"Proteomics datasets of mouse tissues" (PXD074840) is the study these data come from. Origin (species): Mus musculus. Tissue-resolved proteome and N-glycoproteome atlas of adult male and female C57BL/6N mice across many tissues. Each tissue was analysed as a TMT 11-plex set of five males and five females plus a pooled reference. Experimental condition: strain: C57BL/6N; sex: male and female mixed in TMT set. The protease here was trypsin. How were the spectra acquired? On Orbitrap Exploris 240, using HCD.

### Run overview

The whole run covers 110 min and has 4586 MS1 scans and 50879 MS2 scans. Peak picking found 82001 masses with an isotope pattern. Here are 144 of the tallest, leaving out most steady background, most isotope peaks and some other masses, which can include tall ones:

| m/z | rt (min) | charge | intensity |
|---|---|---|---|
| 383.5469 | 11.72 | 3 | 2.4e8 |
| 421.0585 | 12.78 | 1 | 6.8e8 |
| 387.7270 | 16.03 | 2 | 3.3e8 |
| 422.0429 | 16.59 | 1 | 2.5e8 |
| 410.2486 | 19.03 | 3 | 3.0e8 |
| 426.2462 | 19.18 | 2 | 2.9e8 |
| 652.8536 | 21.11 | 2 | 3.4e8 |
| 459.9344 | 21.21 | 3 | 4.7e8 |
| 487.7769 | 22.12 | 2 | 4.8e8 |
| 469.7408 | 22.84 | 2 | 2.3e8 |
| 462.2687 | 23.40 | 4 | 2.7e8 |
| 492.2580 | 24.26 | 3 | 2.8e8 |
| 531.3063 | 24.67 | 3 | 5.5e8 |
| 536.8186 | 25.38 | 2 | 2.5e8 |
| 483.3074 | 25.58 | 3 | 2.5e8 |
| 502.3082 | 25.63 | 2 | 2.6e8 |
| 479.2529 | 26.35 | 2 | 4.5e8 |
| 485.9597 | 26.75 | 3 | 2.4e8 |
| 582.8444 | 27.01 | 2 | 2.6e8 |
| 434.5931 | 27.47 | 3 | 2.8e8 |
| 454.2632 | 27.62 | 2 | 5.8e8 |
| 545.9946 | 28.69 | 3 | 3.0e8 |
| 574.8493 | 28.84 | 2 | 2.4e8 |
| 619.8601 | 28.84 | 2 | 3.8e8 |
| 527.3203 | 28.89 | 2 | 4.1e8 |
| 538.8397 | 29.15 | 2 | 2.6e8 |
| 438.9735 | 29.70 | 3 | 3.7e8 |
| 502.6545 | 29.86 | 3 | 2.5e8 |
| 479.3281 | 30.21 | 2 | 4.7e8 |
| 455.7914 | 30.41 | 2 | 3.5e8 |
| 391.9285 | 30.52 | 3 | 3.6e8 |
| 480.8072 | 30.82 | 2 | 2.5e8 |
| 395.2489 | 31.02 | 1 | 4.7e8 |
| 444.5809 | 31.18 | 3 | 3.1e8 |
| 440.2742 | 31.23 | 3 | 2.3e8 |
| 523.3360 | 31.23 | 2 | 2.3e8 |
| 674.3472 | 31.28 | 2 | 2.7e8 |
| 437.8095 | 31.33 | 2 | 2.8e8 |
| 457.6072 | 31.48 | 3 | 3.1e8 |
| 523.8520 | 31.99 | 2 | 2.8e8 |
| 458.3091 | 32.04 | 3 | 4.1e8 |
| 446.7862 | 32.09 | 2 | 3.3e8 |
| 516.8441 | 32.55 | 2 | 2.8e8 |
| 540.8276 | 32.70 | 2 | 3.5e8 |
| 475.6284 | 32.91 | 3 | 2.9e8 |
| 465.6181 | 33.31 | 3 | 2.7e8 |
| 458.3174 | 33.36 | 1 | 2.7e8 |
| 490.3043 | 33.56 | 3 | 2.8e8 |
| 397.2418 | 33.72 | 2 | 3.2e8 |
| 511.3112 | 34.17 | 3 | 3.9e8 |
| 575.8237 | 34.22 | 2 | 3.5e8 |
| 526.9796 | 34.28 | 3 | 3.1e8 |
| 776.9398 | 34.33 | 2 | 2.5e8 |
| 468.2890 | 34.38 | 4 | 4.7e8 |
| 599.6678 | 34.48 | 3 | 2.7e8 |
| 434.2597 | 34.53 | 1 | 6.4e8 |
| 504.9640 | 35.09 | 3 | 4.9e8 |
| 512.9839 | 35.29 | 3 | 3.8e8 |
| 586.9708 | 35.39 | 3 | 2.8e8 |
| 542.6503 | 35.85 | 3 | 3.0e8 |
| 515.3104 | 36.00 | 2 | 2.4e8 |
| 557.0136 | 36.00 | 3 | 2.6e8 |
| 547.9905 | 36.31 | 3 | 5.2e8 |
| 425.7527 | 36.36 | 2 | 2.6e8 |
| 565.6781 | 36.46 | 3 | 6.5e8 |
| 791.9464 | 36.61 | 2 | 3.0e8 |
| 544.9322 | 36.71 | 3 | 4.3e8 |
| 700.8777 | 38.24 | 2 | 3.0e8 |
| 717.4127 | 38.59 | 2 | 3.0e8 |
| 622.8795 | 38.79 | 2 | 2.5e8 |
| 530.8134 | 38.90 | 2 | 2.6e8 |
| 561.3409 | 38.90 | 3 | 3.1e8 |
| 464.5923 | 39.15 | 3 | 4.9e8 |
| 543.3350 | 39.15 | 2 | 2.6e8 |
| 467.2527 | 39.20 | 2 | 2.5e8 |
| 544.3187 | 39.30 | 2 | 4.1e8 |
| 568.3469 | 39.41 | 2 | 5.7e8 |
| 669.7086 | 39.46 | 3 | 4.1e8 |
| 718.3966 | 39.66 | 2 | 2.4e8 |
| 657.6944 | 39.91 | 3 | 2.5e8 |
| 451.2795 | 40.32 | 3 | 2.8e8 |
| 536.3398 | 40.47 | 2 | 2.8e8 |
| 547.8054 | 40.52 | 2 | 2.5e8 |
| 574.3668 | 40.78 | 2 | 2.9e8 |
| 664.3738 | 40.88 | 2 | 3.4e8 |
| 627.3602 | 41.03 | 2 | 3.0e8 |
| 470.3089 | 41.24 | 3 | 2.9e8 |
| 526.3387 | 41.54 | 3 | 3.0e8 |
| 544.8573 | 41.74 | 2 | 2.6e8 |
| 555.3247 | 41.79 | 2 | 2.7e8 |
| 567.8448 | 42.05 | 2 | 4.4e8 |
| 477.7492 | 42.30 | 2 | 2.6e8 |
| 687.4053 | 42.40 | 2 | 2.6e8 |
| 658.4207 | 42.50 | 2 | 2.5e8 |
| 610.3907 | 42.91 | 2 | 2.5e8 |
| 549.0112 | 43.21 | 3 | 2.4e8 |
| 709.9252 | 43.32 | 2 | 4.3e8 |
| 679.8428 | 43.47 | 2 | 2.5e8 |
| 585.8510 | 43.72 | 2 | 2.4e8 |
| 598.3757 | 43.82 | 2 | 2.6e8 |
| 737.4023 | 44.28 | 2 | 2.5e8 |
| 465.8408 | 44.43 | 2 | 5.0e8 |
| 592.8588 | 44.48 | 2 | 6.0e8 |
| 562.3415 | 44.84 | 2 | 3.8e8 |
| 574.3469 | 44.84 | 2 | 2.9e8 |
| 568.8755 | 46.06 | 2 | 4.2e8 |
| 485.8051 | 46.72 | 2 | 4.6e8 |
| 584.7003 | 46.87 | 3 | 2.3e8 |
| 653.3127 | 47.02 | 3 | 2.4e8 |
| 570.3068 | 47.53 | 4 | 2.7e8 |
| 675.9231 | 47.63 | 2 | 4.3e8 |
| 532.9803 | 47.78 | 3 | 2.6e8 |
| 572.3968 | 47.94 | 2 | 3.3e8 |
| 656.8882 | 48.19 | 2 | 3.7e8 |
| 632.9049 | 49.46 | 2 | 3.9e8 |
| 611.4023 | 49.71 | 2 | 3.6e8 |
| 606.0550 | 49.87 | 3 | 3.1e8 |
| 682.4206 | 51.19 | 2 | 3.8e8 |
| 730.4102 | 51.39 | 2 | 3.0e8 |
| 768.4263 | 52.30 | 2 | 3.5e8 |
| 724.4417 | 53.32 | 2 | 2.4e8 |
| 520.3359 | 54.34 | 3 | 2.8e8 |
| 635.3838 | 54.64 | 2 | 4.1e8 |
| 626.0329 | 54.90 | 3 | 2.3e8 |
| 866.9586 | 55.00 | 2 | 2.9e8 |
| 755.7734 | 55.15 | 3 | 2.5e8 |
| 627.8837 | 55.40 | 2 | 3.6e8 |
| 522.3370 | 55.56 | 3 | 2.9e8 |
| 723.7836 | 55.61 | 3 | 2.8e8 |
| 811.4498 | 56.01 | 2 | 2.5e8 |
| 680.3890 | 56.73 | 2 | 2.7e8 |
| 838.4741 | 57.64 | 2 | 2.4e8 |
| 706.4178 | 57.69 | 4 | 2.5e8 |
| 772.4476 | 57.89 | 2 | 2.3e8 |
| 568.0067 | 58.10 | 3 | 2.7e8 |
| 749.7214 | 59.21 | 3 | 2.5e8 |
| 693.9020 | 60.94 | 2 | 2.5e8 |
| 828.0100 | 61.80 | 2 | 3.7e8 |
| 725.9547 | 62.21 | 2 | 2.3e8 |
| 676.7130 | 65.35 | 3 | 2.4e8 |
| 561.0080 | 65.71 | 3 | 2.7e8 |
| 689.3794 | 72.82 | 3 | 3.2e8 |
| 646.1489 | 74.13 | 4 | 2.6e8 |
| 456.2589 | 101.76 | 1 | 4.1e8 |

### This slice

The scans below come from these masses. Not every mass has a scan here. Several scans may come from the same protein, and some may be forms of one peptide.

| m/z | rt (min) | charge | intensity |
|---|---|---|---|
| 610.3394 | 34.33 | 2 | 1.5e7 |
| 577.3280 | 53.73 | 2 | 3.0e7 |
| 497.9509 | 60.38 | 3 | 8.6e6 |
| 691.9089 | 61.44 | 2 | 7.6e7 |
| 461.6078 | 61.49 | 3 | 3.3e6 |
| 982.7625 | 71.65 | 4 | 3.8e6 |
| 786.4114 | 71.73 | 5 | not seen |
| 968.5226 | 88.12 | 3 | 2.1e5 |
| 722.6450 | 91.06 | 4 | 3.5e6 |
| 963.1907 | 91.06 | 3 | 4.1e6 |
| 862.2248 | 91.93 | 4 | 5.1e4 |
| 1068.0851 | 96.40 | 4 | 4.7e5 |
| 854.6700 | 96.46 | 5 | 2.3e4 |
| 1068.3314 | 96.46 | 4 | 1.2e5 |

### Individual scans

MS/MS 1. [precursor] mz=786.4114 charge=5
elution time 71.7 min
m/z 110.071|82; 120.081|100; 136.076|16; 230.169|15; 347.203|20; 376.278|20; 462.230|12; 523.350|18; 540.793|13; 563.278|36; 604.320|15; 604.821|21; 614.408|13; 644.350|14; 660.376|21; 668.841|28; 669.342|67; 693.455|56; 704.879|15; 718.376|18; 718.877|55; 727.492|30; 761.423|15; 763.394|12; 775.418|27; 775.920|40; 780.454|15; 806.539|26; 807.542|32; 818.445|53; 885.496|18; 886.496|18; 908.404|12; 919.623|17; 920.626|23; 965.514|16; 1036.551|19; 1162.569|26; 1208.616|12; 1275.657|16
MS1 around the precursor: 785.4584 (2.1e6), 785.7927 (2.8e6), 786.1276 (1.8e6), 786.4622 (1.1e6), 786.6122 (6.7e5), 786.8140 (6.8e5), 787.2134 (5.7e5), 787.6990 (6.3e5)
Explained peaks: y3 at 347.203, y4 at 462.230, y5 at 563.278, y7 at 763.394, y11 at 1162.569, y12 at 1275.657, b4 at 660.376, b5 at 761.423, b6 at 818.445, b7 at 965.514, b8 at 1036.551, Imm-H at 110.071, Imm-F at 120.081, whole tag at 230.169
Best match: (tmt)-LSTETGFALLGGHPSFLTTQDIHLGVNESLTDTAR - fairly high, 90%

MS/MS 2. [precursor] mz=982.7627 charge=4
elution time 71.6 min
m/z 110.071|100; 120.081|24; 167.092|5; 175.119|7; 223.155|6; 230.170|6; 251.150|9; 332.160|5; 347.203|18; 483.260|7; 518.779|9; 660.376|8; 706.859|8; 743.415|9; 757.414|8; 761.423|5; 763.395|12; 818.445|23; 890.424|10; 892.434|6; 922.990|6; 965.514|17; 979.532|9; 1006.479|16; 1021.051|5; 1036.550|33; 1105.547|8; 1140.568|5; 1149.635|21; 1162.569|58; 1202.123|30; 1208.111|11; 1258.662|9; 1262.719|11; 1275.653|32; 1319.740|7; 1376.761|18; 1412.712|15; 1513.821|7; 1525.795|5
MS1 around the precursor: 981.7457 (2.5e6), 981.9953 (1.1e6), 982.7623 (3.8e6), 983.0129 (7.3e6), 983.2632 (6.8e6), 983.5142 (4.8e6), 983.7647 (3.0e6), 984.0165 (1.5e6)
Same neutral mass as scan 1, in a different charge state and at about the same time. Shared peaks include scan 1's b5, b6, b7, b8, y3, y7, y11 and y12.
Explained peaks: y1 at 175.119, y3 at 347.203, y7 at 763.395, y8 at 892.434, y9 at 1006.479, y10 at 1105.547, y11 at 1162.569, y12 at 1275.653, y13 at 1412.712, y13++ at 706.859, y14 at 1525.795, y22++ at 1208.111, b4 at 660.376, b5 at 761.423, b6 at 818.445, b7 at 965.514, b8 at 1036.550, b9 at 1149.635, b10 at 1262.719, b11 at 1319.740, b12 at 1376.761, b13 at 1513.821, b13++ at 757.414, b16++ at 922.990, b17++ at 979.532, b21++ at 1202.123, b22++ at 1258.662, b5-H2O at 743.415, b18-H2O++ at 1021.051, int(IH-CO) at 223.155, int(IH) at 251.150, int(PSF) at 332.160, Imm-H at 110.071, Imm-F at 120.081, whole tag at 230.170
Best match: (tmt)-LSTETGFALLGGHPSFLTTQDIHLGVNESLTDTAR - high, 99%

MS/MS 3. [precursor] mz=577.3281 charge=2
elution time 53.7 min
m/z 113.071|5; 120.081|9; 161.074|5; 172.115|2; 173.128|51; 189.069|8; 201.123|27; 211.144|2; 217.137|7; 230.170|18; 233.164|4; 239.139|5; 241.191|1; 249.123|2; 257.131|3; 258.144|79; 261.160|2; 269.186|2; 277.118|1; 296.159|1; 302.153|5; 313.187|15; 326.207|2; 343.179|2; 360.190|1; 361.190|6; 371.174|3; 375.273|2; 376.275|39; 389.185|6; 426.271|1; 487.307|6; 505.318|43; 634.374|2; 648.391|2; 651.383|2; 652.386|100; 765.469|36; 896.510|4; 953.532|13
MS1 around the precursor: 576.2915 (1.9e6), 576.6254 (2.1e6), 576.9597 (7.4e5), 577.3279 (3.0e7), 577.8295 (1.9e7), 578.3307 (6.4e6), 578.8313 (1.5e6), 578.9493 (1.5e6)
Explained peaks: y1 at 376.275, y2 at 505.318, y3 at 652.386, y4 at 765.469, y5 at 896.510, y6 at 953.532, b2 at 201.123, b3 at 258.144, b4 at 389.185, y2-H2O at 487.307, y3-H2O at 634.374, b4-H2O at 371.174, a2 at 173.128, a4 at 361.190, int(GM-CO) at 161.074, int(GM) at 189.069, int(IF-CO) at 233.164, int(FE-CO) at 249.123, int(IF) at 261.160, int(FE) at 277.118, int(LGM) at 302.153, Imm-F at 120.081, whole tag at 230.170
Best match: SLGMIFEK(tmt) - high, 99%

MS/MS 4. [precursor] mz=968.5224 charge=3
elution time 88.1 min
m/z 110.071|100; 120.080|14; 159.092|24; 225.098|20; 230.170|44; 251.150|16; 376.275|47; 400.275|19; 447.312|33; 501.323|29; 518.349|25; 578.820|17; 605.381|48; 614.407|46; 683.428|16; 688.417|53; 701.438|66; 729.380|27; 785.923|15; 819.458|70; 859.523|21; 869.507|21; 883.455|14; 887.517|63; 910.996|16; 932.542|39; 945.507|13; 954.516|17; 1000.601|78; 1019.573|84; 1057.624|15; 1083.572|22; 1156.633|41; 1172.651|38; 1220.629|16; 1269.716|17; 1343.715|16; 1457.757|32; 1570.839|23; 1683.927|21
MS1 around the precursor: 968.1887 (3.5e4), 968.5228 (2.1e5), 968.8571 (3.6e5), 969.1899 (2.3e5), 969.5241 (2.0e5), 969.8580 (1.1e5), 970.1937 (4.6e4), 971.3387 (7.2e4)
Explained peaks: y1 at 376.275, y2 at 447.312, y3 at 518.349, y4 at 605.381, y6 at 883.455, y8 at 1083.572, y9 at 1220.629, b2 at 400.275, b3 at 501.323, b4 at 614.407, b5 at 701.438, b6 at 887.517, b7 at 1000.601, b8 at 1057.624, b9 at 1172.651, b11 at 1343.715, b12 at 1457.757, b13 at 1570.839, b14 at 1683.927, b15++ at 910.996, b16++ at 954.516, y5-CH4SO at 688.417, y6-CH4SO at 819.458, y7-CH4SO at 932.542, y8-CH4SO at 1019.573, y9-CH4SO at 1156.633, y10-CH4SO at 1269.716, b5-H2O at 683.428, b6-H2O at 869.507, b16-H2O++ at 945.507, a6 at 859.523, int(HS) at 225.098, int(LH) at 251.150, Imm-H at 110.071, Imm-W at 159.092, whole tag at 230.170
Best match: (tmt)-GLTLSWIGDGNNILHSIMM(ox)SAAK(tmt) - low, 50%; alternatively (tmt)-GLTLSWIGDGNNILHSIM(ox)MSAAK(tmt) - low, 45%

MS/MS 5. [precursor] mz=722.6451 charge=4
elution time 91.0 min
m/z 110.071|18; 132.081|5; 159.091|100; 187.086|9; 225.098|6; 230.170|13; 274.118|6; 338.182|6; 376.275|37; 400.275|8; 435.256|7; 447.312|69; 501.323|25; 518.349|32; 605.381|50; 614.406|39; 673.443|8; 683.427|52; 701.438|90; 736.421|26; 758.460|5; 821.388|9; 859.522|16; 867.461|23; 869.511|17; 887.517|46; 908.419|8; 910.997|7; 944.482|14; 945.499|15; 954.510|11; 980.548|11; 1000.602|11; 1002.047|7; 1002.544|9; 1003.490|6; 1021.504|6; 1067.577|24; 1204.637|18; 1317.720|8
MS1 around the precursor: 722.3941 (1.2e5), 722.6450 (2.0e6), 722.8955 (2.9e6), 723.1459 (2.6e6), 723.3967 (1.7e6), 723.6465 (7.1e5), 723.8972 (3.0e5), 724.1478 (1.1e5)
Explained peaks: y1 at 376.275, y2 at 447.312, y3 at 518.349, y4 at 605.381, y5 at 736.421, y6 at 867.461, y7 at 980.548, y8 at 1067.577, y9 at 1204.637, y10 at 1317.720, y16++ at 944.482, b2 at 400.275, b3 at 501.323, b4 at 614.406, b5 at 701.438, b6 at 887.517, b7 at 1000.602, b15++ at 910.997, b16++ at 954.510, b5-H2O at 683.427, b6-H2O at 869.511, b16-H2O++ at 945.499, b17-H2O++ at 1002.047, b17-NH3++ at 1002.544, a5 at 673.443, a6 at 859.522, int(HS) at 225.098, int(SW) at 274.118, int(LHS) at 338.182, Imm-H at 110.071, Imm-W at 159.091, whole tag at 230.170
Best match: (tmt)-GLTLSWIGDGNNILHSIMMSAAK(tmt) - high, 99%

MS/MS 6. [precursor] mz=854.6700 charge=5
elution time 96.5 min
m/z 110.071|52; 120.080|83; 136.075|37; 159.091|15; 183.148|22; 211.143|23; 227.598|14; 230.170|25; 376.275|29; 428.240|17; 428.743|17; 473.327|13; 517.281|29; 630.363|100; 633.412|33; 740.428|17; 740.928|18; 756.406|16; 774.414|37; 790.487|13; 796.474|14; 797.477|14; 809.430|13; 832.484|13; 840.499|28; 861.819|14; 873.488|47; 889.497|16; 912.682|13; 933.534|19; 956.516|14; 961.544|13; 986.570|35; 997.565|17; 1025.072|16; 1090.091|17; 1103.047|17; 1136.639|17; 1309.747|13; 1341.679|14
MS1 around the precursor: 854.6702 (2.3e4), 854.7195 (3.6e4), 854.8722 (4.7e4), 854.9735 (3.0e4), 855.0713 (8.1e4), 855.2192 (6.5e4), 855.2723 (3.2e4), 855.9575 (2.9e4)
Explained peaks: y1 at 376.275, y4 at 633.412, y5 at 796.474, y6 at 933.534, b3 at 517.281, b4 at 630.363, b6 at 840.499, Imm-H at 110.071, Imm-Y at 136.075, whole tag at 230.170
Best match: (tmt)-EASIPIVNGLSDLYHPIQILADYLTLQEHYGSLK(tmt) - low, 60%

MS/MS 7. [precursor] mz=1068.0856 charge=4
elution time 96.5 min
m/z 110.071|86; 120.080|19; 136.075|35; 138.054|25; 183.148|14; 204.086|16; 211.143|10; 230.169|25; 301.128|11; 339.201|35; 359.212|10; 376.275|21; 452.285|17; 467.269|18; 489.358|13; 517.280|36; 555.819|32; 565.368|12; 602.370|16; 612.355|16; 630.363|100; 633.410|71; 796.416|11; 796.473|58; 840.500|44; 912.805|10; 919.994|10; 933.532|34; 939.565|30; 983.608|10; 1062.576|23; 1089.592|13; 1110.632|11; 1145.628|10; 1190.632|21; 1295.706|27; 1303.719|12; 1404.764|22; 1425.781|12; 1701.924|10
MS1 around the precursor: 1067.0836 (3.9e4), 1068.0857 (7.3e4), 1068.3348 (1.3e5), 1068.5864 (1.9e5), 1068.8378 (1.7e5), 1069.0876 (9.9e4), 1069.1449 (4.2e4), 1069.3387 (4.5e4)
Explained peaks: y1 at 376.275, y2 at 489.358, y4 at 633.410, y5 at 796.473, y6 at 933.532, y6++ at 467.269, y7 at 1062.576, y8 at 1190.632, y9 at 1303.719, y10 at 1404.764, b1 at 359.212, b3 at 517.280, b4 at 630.363, b6 at 840.500, b7 at 939.565, b9 at 1110.632, b12 at 1425.781, b14 at 1701.924, b15++ at 919.994, b19++ at 1145.628, b4-H2O at 612.355, a4 at 602.370, int(IP-CO) at 183.148, int(IP) at 211.143, int(YH) at 301.128, int(PIQ) at 339.201, int(PIQI) at 452.285, int(PIQIL) at 565.368, Imm-H at 110.071, Imm-Y at 136.075, whole tag at 230.169
Best match: (tmt)-EASIPIVNGLSDLYHPIQILADYLTLQEHYGSLK(tmt) - high, 99%

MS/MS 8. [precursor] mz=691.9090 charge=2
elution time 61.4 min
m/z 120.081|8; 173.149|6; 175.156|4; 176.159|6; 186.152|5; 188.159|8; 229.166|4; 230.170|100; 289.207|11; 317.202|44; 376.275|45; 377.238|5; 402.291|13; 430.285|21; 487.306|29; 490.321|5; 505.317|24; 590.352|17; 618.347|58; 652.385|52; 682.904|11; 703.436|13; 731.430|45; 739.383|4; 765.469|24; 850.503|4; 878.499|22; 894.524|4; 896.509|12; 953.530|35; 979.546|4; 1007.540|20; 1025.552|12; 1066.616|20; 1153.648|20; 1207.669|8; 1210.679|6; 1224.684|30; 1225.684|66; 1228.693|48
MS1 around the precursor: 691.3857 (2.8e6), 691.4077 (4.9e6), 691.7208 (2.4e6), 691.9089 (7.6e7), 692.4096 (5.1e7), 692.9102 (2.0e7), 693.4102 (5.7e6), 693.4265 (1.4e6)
Relative to scan 3, the neutral mass is about 229.16 Da heavier. Recurring here: that scan's y1, y2, y3, y4, y5 and y6. Moved by the same mass: scan 3's b2 to 430.285, b3 to 487.306, b4 to 618.347.
Explained peaks: y1 at 376.275, y2 at 505.317, y3 at 652.385, y4 at 765.469, y5 at 896.509, y6 at 953.530, y7 at 1066.616, b1 at 317.202, b2 at 430.285, b3 at 487.306, b4 at 618.347, b5 at 731.430, b6 at 878.499, b7 at 1007.540, a1 at 289.207, a2 at 402.291, a4 at 590.352, a5 at 703.436, a6 at 850.503, a7 at 979.546, parent-H2O++ at 682.904, Imm-F at 120.081, whole tag at 230.170
Best match: (tmt)-SLGMIFEK(tmt) - high, 99%

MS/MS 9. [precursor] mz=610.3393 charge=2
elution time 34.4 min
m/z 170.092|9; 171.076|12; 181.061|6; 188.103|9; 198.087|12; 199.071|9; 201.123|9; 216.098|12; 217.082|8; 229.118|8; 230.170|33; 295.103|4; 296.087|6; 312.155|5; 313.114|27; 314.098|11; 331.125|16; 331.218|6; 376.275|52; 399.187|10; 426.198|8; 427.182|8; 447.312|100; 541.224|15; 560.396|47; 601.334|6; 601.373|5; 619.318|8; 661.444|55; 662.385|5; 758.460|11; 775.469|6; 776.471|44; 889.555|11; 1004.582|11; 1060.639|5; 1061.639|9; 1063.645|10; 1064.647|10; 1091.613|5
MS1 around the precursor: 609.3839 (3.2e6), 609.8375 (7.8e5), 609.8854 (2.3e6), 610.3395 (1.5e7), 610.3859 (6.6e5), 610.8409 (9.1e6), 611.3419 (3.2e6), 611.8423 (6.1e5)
Explained peaks: y1 at 376.275, y2 at 447.312, y3 at 560.396, y4 at 661.444, y5 at 776.471, y6 at 889.555, y7 at 1004.582, y8 at 1091.613, b2 at 216.098, b3 at 331.125, y5-H2O at 758.460, b2-H2O at 198.087, b2-NH3 at 199.071, b3-H2O at 313.114, b3-NH3 at 314.098, b4-H2O at 426.198, b4-NH3 at 427.182, b5-H2O at 541.224, a2 at 188.103, parent-H2O++ at 601.334, int(DL-CO) at 201.123, int(DT) at 217.082, int(DL) at 229.118, whole tag at 230.170
Best match: QSDLDTLAK(tmt) - high, 99%

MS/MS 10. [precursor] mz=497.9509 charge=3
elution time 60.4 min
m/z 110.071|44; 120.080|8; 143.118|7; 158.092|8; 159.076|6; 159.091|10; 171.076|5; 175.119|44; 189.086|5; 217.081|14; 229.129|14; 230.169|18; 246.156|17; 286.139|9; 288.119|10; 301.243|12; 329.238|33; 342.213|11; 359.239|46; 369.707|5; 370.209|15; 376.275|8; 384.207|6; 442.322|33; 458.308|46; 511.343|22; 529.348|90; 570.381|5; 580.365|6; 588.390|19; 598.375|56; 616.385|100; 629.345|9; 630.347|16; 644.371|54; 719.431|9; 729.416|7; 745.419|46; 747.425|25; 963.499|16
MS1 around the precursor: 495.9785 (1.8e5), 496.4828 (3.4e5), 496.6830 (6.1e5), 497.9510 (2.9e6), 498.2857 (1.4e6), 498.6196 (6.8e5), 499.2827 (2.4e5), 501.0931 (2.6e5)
Explained peaks: y1 at 175.119, y2 at 246.156, y3 at 359.239, y4 at 458.308, y6 at 644.371, y7 at 745.419, b1 at 329.238, b2 at 442.322, b3 at 529.348, b4 at 616.385, b5 at 747.425, b7 at 963.499, y1-NH3 at 158.092, y2-NH3 at 229.129, y3-NH3 at 342.213, b3-H2O at 511.343, b4-H2O at 598.375, b5-H2O at 729.416, a1 at 301.243, a4 at 588.390, a5 at 719.431, int(TD-CO) at 189.086, int(TD) at 217.081, int(DAV) at 286.139, int(TDA) at 288.119, whole tag at 230.169
Best match: (tmt)-VLSSMTDAVLAR - high, 99%

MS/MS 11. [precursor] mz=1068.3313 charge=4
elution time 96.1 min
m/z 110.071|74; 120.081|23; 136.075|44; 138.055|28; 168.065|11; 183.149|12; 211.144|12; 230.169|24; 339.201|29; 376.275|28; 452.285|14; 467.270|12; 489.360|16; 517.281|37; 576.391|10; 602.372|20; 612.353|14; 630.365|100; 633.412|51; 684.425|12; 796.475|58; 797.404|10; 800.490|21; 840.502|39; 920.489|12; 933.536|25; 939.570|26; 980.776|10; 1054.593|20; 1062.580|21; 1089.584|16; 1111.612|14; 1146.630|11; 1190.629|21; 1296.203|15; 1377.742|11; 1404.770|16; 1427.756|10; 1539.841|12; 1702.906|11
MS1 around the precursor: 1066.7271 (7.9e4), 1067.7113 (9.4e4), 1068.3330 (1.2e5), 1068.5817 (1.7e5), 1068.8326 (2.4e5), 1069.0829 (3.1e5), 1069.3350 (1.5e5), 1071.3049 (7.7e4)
Against scan 7, this peptide measures about 0.98 Da heavier. Shared peaks include scan 7's y2, y4, y5, y6, y6++, y7, y8 and y10. Shifted by that mass, divided by the ion's charge: that scan's b9 to 1111.612, b14 to 1702.906, b15++ to 920.489.
Explained peaks: y1 at 376.275, y2 at 489.360, y3 at 576.391, y4 at 633.412, y5 at 796.475, y6 at 933.536, y6++ at 467.270, y7 at 1062.580, y8 at 1190.629, y10 at 1404.770, b3 at 517.281, b4 at 630.365, b6 at 840.502, b7 at 939.570, b8 at 1054.593, b9 at 1111.612, b13 at 1539.841, b14 at 1702.906, b15++ at 920.489, b18++ at 1089.584, b4-H2O at 612.353, a4 at 602.372, int(IP-CO) at 183.149, int(IP) at 211.144, int(PIQ) at 339.201, int(PIQI) at 452.285, Imm-H at 110.071, Imm-Y at 136.075, whole tag at 230.169
Best match: (tmt)-EASIPIVN(deam)GLSDLYHPIQILADYLTLQEHYGSLK(tmt) - high, 99%

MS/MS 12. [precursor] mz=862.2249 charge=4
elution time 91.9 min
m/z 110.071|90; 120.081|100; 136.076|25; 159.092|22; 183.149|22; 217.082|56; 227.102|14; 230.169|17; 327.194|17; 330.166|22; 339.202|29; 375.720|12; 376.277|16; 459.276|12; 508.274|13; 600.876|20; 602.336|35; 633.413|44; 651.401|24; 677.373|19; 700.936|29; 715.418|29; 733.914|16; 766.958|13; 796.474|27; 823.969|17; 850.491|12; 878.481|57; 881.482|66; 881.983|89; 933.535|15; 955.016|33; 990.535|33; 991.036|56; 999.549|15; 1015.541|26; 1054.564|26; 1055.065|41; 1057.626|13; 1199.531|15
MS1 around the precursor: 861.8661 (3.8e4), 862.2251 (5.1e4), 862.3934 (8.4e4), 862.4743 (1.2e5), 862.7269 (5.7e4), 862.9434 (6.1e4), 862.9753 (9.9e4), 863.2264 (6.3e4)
Compared with scan 7, the neutral mass is about 823.44 Da lighter. Shared peaks include that scan's y1, y4, y5 and y6. Moved by the same mass, divided by the ion's charge: scan 7's b12 to 602.336 (b4 here), b14 to 878.481 (b6 here), b15++ to 508.274 (b7++ here), b19++ to 733.914 (b11++ here).
Explained peaks: y1 at 376.277, y4 at 633.413, y5 at 796.474, y6 at 933.535, y15++ at 990.535, b4 at 602.336, b5 at 715.418, b6 at 878.481, b7 at 1015.541, b7++ at 508.274, b10++ at 677.373, b11++ at 733.914, a6 at 850.491, int(PIQ) at 339.202, Imm-H at 110.071, Imm-Y at 136.076, whole tag at 230.169, y15++ 13C at 991.036
Best match: (tmt)-GLSDLYHPIQILADYLTLQEHYGSLK(tmt) - fairly high, 90%

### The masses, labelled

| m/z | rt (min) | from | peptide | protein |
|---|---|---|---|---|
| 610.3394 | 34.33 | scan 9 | QSDLDTLAK(tmt) | Otc |
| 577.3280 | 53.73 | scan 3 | SLGMIFEK(tmt) | Otc |
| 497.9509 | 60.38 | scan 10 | (tmt)-VLSSMTDAVLAR | Otc |
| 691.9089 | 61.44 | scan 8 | (tmt)-SLGMIFEK(tmt) | Otc |
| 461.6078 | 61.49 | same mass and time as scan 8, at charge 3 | (tmt)-SLGMIFEK(tmt) | Otc |
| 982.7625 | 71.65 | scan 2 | (tmt)-LSTETGFALLGGHPSFLTTQDIHLGVNESLTDTAR | Otc |
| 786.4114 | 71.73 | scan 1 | (tmt)-LSTETGFALLGGHPSFLTTQDIHLGVNESLTDTAR | Otc |
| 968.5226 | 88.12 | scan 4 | (tmt)-GLTLSWIGDGNNILHSIMM(ox)SAAK(tmt) (site uncertain) | Otc |
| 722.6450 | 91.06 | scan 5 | (tmt)-GLTLSWIGDGNNILHSIMMSAAK(tmt) | Otc |
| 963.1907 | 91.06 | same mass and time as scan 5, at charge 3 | (tmt)-GLTLSWIGDGNNILHSIMMSAAK(tmt) | Otc |
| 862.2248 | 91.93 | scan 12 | (tmt)-GLSDLYHPIQILADYLTLQEHYGSLK(tmt) | Otc |
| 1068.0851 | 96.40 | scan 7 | (tmt)-EASIPIVNGLSDLYHPIQILADYLTLQEHYGSLK(tmt) | Otc |
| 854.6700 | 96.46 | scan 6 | (tmt)-EASIPIVNGLSDLYHPIQILADYLTLQEHYGSLK(tmt) (uncertain) | Otc, if the peptide is right |
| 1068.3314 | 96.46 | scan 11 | (tmt)-EASIPIVN(deam)GLSDLYHPIQILADYLTLQEHYGSLK(tmt) | Otc |

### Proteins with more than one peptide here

- Scans 1, 2, 3, 4, 5, 7, 8, 9, 10, 11 and 12: 7 peptides of Ornithine transcarbamylase, mitochondrial (Otc, P11725). These scans cover residues 81-88, 95-141 and 145-210 of its 354 residues. Scan 6 may belong here too.